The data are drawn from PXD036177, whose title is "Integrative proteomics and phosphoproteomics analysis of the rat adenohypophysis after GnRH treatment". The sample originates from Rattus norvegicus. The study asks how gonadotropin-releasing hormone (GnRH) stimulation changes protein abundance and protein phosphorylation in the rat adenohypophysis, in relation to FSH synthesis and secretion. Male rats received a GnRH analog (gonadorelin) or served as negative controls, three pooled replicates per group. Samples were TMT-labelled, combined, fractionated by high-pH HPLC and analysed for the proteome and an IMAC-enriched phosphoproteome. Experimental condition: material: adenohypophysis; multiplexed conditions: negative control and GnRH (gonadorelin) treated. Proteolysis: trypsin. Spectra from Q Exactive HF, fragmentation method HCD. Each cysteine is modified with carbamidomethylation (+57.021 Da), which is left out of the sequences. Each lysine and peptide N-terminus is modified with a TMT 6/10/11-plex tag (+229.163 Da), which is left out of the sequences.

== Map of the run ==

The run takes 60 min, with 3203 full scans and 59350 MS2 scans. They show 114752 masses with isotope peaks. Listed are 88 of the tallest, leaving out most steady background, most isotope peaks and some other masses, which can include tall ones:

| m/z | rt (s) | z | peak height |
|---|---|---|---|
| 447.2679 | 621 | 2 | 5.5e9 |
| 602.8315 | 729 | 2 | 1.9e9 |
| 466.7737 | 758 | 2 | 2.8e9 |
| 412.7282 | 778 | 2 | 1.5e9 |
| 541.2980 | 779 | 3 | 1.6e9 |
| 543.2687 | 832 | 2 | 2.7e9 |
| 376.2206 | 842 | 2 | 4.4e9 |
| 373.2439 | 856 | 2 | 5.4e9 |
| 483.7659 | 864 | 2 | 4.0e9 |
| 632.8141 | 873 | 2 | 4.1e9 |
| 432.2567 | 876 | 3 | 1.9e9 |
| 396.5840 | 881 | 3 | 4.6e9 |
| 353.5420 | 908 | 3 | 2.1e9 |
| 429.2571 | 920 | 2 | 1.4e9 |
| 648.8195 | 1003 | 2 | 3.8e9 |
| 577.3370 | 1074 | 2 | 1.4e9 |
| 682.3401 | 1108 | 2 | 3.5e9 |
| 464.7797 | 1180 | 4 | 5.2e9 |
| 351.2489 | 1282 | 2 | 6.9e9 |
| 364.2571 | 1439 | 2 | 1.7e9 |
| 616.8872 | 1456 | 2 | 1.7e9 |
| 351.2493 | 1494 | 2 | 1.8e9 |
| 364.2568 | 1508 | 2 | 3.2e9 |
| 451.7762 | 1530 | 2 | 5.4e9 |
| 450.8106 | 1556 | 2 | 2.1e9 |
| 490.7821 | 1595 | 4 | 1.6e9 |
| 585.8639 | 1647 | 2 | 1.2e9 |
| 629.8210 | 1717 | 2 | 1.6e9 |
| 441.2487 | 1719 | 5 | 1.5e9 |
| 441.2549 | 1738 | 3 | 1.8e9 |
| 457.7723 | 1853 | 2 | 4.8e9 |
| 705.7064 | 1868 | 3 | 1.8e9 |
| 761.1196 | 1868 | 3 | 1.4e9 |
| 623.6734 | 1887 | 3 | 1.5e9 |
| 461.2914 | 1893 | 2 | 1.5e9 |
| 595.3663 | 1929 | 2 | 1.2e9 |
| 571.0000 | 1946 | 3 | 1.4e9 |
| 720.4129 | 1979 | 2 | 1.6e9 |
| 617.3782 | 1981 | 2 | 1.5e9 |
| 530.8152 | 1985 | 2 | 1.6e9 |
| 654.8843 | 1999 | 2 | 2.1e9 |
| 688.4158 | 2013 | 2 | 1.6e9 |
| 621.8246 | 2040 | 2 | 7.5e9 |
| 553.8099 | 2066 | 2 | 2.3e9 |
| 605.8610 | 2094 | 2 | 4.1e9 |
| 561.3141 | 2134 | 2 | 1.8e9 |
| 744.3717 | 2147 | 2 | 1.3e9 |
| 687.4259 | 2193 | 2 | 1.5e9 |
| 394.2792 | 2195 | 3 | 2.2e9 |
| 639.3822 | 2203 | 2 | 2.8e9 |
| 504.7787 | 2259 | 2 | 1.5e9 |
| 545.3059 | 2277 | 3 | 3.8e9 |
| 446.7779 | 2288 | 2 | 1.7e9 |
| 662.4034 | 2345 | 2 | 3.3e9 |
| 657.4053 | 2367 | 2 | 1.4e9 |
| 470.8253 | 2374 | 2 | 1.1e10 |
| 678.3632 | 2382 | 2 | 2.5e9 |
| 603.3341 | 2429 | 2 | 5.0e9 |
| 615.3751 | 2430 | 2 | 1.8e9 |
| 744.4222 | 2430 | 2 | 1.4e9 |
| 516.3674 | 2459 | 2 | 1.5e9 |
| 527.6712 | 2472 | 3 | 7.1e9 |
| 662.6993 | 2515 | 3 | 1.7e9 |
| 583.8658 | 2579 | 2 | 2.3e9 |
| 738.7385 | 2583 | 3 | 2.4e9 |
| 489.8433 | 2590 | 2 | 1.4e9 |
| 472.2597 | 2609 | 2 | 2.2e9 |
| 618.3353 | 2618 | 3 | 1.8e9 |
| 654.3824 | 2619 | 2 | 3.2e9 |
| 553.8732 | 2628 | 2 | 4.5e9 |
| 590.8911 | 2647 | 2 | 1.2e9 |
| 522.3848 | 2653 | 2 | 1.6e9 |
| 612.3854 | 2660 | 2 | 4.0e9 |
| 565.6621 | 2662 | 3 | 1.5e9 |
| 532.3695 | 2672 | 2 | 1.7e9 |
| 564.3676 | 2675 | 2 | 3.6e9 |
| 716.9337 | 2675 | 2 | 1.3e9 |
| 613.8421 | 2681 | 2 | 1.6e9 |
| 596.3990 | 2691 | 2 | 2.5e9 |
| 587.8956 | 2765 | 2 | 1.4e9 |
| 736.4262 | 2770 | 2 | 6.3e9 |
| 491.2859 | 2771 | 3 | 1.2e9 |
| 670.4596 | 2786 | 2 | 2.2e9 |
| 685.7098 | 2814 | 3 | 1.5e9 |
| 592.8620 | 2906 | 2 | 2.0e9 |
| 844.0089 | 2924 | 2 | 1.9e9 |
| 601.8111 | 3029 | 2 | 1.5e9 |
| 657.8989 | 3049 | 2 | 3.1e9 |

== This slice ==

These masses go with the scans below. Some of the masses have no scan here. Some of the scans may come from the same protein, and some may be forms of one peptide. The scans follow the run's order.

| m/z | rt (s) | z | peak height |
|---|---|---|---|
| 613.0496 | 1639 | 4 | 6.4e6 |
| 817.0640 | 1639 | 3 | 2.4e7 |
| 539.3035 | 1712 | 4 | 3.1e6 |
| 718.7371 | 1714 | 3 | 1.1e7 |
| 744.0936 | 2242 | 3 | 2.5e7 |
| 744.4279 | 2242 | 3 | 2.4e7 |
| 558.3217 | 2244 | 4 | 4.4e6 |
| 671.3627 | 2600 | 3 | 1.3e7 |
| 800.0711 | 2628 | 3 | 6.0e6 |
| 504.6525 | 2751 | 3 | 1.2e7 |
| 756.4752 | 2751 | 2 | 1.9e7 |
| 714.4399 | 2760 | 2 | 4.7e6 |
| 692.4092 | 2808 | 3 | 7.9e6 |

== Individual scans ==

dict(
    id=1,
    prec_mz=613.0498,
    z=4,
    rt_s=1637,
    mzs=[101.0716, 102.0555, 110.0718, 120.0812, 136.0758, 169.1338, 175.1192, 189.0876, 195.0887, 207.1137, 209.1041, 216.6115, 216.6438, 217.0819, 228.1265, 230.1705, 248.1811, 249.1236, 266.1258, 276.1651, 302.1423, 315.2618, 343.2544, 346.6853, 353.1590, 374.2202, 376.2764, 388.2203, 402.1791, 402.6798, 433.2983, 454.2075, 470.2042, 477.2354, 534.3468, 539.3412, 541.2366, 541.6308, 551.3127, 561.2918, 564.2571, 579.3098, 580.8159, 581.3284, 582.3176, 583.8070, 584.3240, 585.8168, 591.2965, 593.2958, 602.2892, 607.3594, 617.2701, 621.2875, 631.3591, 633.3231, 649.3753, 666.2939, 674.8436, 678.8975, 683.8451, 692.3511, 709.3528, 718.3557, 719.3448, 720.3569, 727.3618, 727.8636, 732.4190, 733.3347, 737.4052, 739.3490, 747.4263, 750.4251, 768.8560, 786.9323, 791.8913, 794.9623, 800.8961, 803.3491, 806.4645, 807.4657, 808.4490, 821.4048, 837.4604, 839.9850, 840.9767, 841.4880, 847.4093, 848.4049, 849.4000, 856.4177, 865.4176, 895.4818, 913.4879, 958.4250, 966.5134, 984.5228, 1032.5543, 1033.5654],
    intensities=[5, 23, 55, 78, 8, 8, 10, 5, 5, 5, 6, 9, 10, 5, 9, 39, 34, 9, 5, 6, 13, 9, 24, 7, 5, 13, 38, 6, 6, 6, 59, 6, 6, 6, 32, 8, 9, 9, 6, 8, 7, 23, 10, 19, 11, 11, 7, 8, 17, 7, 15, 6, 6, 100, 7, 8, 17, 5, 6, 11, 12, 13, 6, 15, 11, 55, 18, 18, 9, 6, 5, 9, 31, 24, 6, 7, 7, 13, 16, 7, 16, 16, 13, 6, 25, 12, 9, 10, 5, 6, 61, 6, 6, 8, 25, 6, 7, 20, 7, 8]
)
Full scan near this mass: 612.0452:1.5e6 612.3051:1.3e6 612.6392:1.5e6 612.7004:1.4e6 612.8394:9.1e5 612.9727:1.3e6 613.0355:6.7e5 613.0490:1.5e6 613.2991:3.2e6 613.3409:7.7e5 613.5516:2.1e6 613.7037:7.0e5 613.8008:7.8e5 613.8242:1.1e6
Ions assigned: 621.2875: b4, 120.0812: F immonium, 849.4000: b6, 433.2983: y2, 720.3569: b5, 110.0718: H immonium, 230.1705: whole tag, 376.2764: y1, 534.3468: y3, 913.4879: y6, 750.4251: y5, 102.0555: E immonium, 984.5228: y7, 727.8636: y12++ isotope, 727.3618: y12++, 649.3753: y4, 800.8961: y13++, 718.3557: y12-H2O++, 683.8451: y11++, 136.0758: Y immonium, 895.4818: y6-H2O, 633.3231: y10++, 561.2918: y8++, 966.5134: y7-H2O, 631.3591: y4-H2O, 593.2958: a4, 791.8913: y13-H2O++, 821.4048: a6, 674.8436: y11-H2O++, 856.4177: y14-H2O++, 477.2354: b2, 733.3347: b12++, 865.4176: y14++, 209.1041: int(HA), 958.4250: b16++, 768.8560: b13++, 189.0876: int(ST), 195.0887: int(GH), 217.0819: int(TD), 266.1258: int(GHA), 353.1590: int(SGHA)
Sequence: SCSGVEFSTSGHAYTDTGK
Chance of being right: 99%

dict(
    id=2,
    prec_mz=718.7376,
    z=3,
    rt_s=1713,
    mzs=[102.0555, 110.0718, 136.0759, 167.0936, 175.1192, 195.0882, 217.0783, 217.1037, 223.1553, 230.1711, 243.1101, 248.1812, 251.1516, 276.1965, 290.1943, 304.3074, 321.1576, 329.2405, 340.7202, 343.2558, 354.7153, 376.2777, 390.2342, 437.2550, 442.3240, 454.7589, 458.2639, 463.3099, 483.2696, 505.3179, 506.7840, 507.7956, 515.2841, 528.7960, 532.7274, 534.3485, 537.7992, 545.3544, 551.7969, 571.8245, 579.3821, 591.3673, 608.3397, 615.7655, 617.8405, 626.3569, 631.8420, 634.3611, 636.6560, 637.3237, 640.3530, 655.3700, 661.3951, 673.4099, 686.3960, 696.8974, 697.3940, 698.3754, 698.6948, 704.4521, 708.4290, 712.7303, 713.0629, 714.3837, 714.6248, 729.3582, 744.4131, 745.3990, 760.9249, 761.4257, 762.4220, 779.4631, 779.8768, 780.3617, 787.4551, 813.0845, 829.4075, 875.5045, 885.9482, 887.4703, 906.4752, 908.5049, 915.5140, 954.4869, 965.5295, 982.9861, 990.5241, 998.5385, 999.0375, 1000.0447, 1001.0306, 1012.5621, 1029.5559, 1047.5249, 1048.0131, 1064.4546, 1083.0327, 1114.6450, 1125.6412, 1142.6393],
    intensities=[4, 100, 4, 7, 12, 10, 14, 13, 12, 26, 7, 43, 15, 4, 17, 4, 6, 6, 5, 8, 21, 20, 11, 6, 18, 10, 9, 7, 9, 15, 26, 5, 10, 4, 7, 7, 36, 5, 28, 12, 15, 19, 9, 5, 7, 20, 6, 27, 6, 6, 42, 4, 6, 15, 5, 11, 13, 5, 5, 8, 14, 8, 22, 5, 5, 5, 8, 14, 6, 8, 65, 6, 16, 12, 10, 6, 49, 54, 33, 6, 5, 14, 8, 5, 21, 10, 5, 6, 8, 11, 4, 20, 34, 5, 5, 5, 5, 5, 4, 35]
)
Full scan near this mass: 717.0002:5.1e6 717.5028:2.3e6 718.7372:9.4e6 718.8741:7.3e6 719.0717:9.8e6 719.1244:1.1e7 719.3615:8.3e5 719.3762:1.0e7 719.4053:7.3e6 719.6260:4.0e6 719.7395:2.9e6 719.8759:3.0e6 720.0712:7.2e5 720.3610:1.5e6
Ions assigned: 110.0718: H immonium, 762.4220: y4, 875.5045: y5, 640.3530: b9++, 1142.6393: b8, 1029.5559: b7, 634.3611: y3, 230.1711: whole tag, 506.7840: y6++, 713.0629: prec-NH3+++, 376.2777: y1, 1012.5621: y6, 673.4099: b4, 505.3179: y2, 251.1516: int(LH), 745.3990: y4-NH3, 697.3940: b10++ isotope, 223.1553: int(LH-CO), 696.8974: b10++, 787.4551: b5, 744.4131: y4-H2O, 761.4257: b11++ isotope, 915.5140: b6, 712.7303: prec-H2O+++, 343.2558: b1, 243.1101: int(QN), 760.9249: b11++, 631.8420: b9-NH3++, 906.4752: y13++, 1114.6450: a8, 545.3544: b3, 102.0555: E immonium, 1125.6412: y7
Sequence: LTTQNQNLHIQEEK
Chance of being right: 99%

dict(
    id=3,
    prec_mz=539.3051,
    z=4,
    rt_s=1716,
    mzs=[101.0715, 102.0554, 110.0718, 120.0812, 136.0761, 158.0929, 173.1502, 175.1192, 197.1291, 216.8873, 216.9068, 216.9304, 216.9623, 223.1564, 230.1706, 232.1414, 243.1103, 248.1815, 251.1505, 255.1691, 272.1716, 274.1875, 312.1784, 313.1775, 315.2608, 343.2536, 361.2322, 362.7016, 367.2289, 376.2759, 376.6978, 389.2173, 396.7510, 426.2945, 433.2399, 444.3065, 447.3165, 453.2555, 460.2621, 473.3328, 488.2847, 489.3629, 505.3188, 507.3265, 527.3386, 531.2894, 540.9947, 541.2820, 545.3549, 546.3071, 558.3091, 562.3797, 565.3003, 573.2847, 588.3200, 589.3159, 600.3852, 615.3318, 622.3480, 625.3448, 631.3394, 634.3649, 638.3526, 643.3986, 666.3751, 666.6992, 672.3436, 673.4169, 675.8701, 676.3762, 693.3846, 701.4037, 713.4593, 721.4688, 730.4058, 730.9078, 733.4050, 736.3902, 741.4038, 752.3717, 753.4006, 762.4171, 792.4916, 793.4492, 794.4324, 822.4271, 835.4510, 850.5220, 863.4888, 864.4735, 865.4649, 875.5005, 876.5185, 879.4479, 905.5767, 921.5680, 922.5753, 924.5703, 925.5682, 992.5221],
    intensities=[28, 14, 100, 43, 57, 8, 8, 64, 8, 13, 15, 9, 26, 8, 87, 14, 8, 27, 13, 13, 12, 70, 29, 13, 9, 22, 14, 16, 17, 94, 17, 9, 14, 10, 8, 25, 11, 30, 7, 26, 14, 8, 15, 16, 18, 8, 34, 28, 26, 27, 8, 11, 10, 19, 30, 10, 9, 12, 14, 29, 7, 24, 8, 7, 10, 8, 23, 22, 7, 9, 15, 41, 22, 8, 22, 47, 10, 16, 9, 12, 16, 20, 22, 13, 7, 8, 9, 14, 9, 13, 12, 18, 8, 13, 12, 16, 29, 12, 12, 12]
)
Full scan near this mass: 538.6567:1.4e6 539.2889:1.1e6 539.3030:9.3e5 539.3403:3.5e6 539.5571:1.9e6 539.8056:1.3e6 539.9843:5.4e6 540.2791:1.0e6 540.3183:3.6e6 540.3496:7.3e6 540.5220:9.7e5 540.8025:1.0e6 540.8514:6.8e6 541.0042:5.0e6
Same neutral mass as scan 2, in a different charge state and at about the same time. Recurring here: that scan's b1, b3, b4, y1, y2, y3, y4 and y5.
Ions assigned: 110.0718: H immonium, 376.2759: y1, 230.1706: whole tag, 101.0715: Q immonium, 545.3549: b3, 444.3065: b2, 634.3649: y3, 343.2536: b1, 673.4169: b4, 762.4171: y4, 527.3386: b3-H2O, 875.5005: y5, 505.3188: y2, 488.2847: y2-NH3, 102.0554: E immonium, 426.2945: b2-H2O, 741.4038: y10++, 676.3762: y9-NH3++ isotope, 315.2608: a1, 631.3394: b9-H2O++, 675.8701: y9-NH3++
Sequence: LTTQNQNLHIQEEK
Chance of being right: 99%
Likely co-fragmented peptide: VSDGIYQHVDVR, charge 3, m/z 539.63; its peaks: 175.1192: y1, 274.1875: y2, 389.2173: y3, 588.3200: b4, 625.3448: y5, 701.4037: b5, 753.4006: y6, 864.4735: b6, 992.5221: b7

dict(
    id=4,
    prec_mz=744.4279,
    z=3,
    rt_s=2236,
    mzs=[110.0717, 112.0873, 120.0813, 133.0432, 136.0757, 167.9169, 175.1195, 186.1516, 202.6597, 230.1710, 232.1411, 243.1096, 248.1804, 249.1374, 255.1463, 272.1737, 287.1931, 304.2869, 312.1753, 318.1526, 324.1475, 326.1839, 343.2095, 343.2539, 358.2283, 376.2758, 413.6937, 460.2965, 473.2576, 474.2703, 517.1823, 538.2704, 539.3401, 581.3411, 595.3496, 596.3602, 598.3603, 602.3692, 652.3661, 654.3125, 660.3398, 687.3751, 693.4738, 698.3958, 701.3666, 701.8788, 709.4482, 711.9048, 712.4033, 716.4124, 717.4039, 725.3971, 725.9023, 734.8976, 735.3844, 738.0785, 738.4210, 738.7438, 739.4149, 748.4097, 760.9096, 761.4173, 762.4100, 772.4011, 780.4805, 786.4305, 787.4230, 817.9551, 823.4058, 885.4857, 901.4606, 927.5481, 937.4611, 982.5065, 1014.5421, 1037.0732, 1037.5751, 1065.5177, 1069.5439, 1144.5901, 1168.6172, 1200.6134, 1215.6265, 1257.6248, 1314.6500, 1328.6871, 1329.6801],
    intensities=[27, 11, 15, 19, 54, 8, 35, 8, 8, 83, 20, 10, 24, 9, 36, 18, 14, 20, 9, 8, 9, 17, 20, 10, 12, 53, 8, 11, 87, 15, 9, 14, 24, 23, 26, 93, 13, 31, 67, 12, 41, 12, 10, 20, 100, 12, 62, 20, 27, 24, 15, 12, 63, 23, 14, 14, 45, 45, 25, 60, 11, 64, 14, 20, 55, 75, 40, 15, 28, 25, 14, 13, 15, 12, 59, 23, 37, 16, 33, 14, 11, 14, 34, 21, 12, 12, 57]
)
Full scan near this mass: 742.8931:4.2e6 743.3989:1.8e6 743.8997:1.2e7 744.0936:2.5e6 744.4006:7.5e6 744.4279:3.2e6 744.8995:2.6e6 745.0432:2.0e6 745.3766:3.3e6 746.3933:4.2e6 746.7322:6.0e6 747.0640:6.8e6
Ions assigned: 596.3602: y3, 230.1710: whole tag, 652.3661: b7++, 761.4173: b9++, 725.9023: b8++, 709.4482: y4, 780.4805: y5, 136.0757: Y immonium, 376.2758: y1, 738.4210: prec-NH3+++, 595.3496: b6++, 539.3401: y2, 133.0432: C(cam) immonium, 120.0813: F immonium, 817.9551: b10++, 738.0785: prec-H2O+++, 927.5481: y6, 517.1823: int(CQNN)
Sequence: SKLCQNNFALGYK selected as M+1
Chance of being right: 99%

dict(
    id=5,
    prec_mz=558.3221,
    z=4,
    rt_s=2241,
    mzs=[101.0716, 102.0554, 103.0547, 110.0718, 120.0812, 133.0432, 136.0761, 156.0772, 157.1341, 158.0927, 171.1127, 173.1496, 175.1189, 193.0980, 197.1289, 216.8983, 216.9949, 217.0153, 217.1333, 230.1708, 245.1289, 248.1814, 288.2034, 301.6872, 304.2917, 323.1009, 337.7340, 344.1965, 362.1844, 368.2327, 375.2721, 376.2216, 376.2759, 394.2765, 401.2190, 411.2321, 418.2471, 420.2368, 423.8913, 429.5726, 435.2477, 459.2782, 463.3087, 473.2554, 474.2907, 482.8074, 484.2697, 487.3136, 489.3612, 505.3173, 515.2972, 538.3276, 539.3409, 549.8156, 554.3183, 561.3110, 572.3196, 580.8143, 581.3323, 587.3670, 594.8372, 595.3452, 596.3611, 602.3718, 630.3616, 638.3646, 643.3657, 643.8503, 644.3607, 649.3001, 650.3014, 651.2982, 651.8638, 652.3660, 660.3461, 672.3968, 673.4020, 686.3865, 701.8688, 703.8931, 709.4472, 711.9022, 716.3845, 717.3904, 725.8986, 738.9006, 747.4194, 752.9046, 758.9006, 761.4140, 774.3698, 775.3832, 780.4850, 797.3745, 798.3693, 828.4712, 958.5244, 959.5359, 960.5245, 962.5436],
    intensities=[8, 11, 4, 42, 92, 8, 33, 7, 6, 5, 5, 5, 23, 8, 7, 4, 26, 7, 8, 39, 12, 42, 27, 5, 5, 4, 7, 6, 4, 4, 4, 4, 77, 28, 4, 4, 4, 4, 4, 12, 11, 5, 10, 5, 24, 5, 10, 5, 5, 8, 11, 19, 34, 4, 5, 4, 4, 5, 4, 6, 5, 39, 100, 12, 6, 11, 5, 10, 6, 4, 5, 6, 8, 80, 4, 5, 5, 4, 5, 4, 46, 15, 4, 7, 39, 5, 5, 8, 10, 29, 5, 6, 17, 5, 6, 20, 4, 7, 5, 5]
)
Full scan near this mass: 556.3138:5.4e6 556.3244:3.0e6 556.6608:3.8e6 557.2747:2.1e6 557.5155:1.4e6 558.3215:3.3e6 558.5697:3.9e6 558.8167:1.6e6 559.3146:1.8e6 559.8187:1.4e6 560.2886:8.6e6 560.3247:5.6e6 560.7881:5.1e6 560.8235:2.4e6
Ions assigned: 596.3611: y3, 120.0812: F immonium, 652.3660: b7++, 376.2759: y1, 709.4472: y4, 230.1708: whole tag, 725.8986: b8++, 595.3452: b6++, 539.3409: y2, 136.0761: Y immonium, 761.4140: b9++, 394.2765: b3++, 474.2907: b4++, 538.3276: b5++, 780.4850: y5, 643.8503: b7-NH3++, 101.0716: Q immonium, 752.9046: b9-NH3++, 133.0432: C(cam) immonium, 717.3904: b8-NH3++, 337.7340: b2++, 171.1127: int(LG), 643.3657: b7-H2O++
Sequence: SKLCQNNFALGYK
Chance of being right: 99%

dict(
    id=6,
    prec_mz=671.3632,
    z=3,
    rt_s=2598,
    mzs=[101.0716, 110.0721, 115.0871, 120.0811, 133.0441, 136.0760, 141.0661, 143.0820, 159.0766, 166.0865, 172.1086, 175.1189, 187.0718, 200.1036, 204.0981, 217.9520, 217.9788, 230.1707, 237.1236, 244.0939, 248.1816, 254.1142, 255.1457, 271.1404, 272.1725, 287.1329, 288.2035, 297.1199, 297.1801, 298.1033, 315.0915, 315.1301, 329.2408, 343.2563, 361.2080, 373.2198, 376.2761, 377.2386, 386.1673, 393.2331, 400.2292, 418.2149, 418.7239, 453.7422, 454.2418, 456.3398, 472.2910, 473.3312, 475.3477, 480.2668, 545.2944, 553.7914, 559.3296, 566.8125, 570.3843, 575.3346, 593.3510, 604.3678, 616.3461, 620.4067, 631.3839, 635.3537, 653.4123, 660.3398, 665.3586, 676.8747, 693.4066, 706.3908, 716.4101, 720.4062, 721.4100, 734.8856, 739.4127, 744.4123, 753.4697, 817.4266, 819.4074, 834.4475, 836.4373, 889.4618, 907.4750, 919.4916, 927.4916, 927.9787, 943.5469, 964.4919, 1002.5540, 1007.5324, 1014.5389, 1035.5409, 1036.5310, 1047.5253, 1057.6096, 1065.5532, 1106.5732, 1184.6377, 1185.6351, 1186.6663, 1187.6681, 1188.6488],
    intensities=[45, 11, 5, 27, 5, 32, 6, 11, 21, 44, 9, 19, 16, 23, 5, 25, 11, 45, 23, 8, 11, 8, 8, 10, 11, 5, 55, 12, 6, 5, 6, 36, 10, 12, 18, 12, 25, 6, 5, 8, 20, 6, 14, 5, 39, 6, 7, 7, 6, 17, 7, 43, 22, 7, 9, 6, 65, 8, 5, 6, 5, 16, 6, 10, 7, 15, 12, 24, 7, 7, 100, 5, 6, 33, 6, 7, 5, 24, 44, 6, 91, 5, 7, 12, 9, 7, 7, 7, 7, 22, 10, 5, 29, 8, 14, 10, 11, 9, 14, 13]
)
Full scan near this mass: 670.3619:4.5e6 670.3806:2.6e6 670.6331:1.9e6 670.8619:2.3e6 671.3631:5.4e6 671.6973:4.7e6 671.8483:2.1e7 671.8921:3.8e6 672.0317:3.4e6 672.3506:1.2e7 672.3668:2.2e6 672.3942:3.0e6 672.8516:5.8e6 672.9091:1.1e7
Ions assigned: 907.4750: b6, 230.1707: whole tag, 101.0716: Q immonium, 315.1301: int(EGQ), 744.4123: b5, 136.0760: Y immonium, 834.4475: y7, 706.3908: y6, 559.3296: b3, 175.1189: y1, 635.3537: y5, 297.1199: int(EGQ-H2O), 373.2198: y3, 272.1725: y2, 255.1457: y2-NH3, 1065.5532: b8, 472.2910: y4, 665.3586: prec-H2O+++, 964.4919: b7, 817.4266: y7-NH3, 889.4618: b6-H2O, 616.3461: b4, 1047.5253: b8-H2O
Sequence: SIEGQYGTLQAYVTPR
Chance of being right: 99%

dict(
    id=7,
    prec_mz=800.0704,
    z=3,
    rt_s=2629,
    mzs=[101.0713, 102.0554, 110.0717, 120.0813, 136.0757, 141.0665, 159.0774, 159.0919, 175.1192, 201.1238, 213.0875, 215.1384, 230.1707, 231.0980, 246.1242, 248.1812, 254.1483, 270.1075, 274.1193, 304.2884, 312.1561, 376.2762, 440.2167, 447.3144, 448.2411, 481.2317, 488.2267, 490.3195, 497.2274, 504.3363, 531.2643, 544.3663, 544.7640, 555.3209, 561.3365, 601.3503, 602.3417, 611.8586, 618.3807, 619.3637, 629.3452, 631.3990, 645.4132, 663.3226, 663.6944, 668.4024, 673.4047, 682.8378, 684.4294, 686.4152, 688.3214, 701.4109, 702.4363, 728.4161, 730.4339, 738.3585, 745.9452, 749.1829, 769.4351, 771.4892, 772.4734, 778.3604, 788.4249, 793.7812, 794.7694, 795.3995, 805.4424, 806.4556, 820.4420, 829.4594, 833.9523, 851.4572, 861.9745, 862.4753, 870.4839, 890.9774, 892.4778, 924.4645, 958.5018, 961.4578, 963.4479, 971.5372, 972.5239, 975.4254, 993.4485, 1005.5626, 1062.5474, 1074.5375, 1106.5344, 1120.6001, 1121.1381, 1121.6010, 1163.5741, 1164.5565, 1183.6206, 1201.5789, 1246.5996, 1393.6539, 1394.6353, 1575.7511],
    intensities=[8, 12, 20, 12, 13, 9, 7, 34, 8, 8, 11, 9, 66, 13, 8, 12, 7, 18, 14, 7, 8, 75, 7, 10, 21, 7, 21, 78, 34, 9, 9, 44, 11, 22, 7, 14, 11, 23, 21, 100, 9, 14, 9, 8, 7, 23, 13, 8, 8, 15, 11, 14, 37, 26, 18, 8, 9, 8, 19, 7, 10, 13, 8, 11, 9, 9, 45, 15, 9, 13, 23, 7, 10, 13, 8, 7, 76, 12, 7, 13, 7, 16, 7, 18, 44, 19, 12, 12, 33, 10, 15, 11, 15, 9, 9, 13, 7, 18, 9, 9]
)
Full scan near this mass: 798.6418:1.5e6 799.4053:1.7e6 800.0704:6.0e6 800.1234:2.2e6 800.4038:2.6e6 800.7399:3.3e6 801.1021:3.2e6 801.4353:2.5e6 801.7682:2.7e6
Ions assigned: 619.3637: y3, 490.3195: y2, 892.4778: y5, 376.2762: y1, 230.1707: whole tag, 805.4424: y4, 993.4485: b6, 159.0919: W immonium, 1106.5344: b7, 448.2411: b1, 1005.5626: y6, 1393.6539: b10, 601.3503: y3-H2O, 778.3604: b4, 102.0554: E immonium, 602.3417: y3-NH3, 1575.7511: b12-H2O, 788.4249: y4-NH3, 1246.5996: b9-H2O
Sequence: W[+31.9898]NTDNTLGTEISWENK
Chance of being right: 90%

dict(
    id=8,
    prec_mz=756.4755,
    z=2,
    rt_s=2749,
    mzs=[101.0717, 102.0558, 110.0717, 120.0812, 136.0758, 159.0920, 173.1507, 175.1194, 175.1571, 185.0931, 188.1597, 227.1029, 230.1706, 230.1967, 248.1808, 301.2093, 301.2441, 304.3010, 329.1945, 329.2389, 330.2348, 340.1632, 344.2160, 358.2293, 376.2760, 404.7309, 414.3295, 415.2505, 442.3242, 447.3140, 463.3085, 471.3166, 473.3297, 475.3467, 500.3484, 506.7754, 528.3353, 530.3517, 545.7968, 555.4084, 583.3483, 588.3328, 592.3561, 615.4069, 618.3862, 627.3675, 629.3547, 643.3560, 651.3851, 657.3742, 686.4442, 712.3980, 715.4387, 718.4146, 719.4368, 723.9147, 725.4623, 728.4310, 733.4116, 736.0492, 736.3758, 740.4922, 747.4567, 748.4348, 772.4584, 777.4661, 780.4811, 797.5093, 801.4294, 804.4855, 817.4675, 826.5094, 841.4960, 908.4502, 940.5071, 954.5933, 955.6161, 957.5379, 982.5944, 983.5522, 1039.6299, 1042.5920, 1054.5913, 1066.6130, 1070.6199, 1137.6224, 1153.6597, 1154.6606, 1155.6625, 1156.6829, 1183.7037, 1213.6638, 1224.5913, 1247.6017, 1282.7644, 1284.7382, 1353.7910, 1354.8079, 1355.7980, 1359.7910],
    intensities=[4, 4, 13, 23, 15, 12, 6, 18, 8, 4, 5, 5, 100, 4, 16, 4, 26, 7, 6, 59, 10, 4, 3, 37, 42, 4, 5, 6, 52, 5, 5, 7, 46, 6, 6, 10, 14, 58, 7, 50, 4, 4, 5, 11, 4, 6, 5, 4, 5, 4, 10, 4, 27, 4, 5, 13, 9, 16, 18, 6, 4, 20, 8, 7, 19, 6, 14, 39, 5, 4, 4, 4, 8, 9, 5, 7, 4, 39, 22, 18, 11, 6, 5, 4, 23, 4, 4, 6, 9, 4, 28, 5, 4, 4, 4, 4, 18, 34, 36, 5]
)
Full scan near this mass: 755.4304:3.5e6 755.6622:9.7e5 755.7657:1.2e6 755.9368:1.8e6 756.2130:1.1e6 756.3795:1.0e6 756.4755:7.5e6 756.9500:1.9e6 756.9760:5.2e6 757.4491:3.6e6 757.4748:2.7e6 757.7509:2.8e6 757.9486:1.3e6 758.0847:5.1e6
Ions assigned: 230.1706: whole tag, 329.2389: b1, 530.3517: y3, 442.3242: b2, 555.4084: b3, 473.3297: y2, 376.2760: y1, 957.5379: y7, 797.5093: y6, 1183.7037: y9, 715.4387: b4, 301.2441: a1, 1070.6199: y8, 982.5944: b7, 740.4922: y5, 772.4584: b5, 780.4811: y6-NH3, 1039.6299: b8, 940.5071: y7-NH3, 592.3561: y9++, 414.3295: a2
Sequence: VLLCGPIGPK
Chance of being right: 99%

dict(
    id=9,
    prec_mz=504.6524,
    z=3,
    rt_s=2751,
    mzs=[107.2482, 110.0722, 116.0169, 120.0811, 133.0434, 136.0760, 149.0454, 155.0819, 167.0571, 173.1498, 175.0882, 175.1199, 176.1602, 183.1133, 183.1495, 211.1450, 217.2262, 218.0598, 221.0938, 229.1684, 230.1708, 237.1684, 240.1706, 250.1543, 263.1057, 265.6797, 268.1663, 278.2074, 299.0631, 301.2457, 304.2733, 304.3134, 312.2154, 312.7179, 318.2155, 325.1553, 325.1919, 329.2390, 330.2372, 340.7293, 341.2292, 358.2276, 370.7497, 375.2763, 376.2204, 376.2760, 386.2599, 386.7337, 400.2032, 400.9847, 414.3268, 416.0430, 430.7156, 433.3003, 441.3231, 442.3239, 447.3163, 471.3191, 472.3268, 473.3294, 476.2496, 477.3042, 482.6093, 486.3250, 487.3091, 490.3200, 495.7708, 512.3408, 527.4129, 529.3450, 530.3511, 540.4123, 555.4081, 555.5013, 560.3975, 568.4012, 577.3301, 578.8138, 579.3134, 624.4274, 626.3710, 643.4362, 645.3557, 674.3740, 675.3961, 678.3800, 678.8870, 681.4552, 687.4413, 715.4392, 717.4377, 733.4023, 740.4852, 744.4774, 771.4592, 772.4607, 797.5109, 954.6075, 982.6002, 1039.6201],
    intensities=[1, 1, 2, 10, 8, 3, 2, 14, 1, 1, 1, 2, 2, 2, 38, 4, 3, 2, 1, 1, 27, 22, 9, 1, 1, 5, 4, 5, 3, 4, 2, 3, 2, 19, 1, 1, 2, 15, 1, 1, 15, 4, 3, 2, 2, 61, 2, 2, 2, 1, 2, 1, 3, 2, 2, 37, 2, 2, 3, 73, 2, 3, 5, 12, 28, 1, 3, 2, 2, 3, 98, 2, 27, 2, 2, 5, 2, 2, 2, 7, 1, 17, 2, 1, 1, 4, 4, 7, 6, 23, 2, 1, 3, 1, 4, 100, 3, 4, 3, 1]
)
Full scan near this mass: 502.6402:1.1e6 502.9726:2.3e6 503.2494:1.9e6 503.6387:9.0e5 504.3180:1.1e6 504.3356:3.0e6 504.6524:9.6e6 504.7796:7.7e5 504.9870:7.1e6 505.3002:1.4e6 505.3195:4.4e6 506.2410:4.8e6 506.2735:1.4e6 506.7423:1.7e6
Same neutral mass as scan 8, in a different charge state and at about the same time. Shared peaks include scan 8's b5, b7, b8, y1, y2, y3, y5 and y6.
Ions assigned: 772.4607: b5, 530.3511: y3, 473.3294: y2, 376.2760: y1, 183.1495: int(PI-CO), 442.3239: b2, 230.1708: whole tag, 555.4081: b3, 715.4392: b4, 237.1684: y2++, 643.4362: y4, 329.2390: b1, 155.0819: int(GP), 133.0434: C(cam) immonium, 687.4413: a4, 265.6797: y3++, 268.1663: int(GPI), 301.2457: a1, 211.1450: int(PI), 954.6075: a7, 370.7497: y5++, 740.4852: y5, 797.5109: y6, 982.6002: b7, 512.3408: y3-H2O, 527.4129: a3, 414.3268: a2, 218.0598: int(CG), 1039.6201: b8
Sequence: VLLCGPIGPK
Chance of being right: 99%

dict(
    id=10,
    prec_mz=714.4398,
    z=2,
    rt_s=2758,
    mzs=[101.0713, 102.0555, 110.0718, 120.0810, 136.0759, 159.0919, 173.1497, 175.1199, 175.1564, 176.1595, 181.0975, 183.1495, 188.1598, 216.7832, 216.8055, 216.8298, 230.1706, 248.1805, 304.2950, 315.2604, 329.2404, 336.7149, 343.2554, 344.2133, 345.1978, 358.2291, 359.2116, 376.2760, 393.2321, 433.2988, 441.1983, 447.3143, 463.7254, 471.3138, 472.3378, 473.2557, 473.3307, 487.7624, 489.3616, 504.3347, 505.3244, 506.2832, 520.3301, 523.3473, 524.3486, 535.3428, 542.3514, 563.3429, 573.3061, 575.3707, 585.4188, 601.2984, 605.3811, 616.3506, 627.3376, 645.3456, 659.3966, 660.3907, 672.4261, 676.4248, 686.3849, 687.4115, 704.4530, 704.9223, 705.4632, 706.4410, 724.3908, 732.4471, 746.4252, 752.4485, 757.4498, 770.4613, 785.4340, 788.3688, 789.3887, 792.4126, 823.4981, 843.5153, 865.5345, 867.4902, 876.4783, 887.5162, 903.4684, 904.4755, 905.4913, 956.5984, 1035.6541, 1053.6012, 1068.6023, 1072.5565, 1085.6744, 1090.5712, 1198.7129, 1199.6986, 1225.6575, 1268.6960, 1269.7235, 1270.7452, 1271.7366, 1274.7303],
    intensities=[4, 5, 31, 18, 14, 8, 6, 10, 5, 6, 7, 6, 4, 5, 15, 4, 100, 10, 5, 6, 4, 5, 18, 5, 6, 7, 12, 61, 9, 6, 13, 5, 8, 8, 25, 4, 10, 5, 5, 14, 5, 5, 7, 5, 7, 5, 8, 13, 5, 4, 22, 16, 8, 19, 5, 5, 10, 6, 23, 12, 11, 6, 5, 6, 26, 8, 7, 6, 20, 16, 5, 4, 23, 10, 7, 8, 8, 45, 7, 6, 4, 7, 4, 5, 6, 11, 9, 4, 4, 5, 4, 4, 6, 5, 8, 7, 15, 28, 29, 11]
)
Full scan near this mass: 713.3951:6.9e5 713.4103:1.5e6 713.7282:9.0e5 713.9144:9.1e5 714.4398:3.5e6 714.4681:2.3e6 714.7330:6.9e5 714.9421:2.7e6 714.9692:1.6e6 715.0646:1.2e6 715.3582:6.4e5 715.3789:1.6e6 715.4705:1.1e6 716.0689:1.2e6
Ions assigned: 230.1706: whole tag, 376.2760: y1, 120.0810: F immonium, 752.4485: y4, 504.3347: y2, 136.0759: Y immonium, 563.3429: b3, 676.4248: b4, 393.2321: b1, 1035.6541: y7, 605.3811: y3, 823.4981: b5, 865.5345: y5, 535.3428: a3, 101.0713: Q immonium
Sequence: YGLIFTQK
Chance of being right: 99%

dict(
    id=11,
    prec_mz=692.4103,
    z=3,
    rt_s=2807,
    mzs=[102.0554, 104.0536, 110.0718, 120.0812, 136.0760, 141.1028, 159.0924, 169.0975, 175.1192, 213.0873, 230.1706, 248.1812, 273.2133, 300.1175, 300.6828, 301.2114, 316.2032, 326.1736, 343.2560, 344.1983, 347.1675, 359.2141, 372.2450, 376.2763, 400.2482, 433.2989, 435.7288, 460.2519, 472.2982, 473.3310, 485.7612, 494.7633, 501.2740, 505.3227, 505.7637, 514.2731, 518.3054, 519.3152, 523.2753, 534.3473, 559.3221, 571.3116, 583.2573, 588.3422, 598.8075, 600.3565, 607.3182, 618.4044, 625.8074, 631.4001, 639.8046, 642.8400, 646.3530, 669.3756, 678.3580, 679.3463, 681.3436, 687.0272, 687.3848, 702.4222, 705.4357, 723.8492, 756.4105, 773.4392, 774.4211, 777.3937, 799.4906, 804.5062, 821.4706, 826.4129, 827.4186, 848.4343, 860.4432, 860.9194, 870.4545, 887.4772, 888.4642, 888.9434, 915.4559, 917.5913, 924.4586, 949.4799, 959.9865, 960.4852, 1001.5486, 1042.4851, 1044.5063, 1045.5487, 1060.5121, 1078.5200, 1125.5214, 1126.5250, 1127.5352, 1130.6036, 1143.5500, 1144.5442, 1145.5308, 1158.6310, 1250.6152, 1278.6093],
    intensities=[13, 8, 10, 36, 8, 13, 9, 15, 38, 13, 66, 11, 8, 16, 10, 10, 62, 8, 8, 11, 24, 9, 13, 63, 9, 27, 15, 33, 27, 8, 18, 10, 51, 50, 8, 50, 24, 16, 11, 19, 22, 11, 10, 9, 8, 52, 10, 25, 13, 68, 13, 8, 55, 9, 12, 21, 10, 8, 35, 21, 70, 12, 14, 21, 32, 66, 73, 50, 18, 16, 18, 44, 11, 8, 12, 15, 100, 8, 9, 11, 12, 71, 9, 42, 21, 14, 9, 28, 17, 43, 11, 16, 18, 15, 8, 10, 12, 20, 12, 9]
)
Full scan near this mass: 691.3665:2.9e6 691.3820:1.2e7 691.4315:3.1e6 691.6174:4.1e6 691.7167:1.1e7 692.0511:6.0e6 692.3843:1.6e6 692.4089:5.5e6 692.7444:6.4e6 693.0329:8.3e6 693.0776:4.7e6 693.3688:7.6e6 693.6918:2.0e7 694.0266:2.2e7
Ions assigned: 705.4357: y4, 230.1706: whole tag, 376.2763: y1, 505.3227: y2, 804.5062: y5, 1045.5487: b9, 618.4044: y3, 773.4392: b6, 1158.6310: b10, 887.4772: b7, 756.4105: b6-NH3, 102.0554: E immonium, 870.4545: b7-NH3, 917.5913: y6, 343.2560: b1, 473.3310: a3
Sequence: IASSNANTGLIVSLEK
Chance of being right: 99%

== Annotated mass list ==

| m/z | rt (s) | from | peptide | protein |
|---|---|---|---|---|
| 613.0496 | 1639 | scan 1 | SCSGVEFSTSGHAYTDTGK | Vdac3 |
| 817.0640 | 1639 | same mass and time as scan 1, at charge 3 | SCSGVEFSTSGHAYTDTGK | Vdac3 |
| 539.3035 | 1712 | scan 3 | LTTQNQNLHIQEEK | Dnttip2 |
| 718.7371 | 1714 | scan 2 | LTTQNQNLHIQEEK | Dnttip2 |
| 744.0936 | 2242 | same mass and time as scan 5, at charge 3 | SKLCQNNFALGYK | Vdac3 |
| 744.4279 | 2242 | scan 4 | SKLCQNNFALGYK selected as M+1 | Vdac3 |
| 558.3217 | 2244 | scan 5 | SKLCQNNFALGYK | Vdac3 |
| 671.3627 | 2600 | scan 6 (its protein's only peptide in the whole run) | SIEGQYGTLQAYVTPR | Bbs7 (rests on one peptide) |
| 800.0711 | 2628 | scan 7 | W[+31.9898]NTDNTLGTEISWENK | Vdac3 |
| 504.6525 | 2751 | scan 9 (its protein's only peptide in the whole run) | VLLCGPIGPK | Adpgk (rests on one peptide) |
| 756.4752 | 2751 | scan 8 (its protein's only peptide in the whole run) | VLLCGPIGPK | Adpgk (rests on one peptide) |
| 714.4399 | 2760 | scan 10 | YGLIFTQK | Vdac3 |
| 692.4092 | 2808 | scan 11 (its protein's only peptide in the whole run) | IASSNANTGLIVSLEK | Lamtor3 (rests on one peptide) |

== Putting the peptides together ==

- Scans 1, 4, 5, 7 and 10: 4 peptides of Non-selective voltage-gated ion channel VDAC3 (Vdac3, Q9R1Z0). These scans cover residues 35-53, 67-90 and 162-174 of its 283 residues.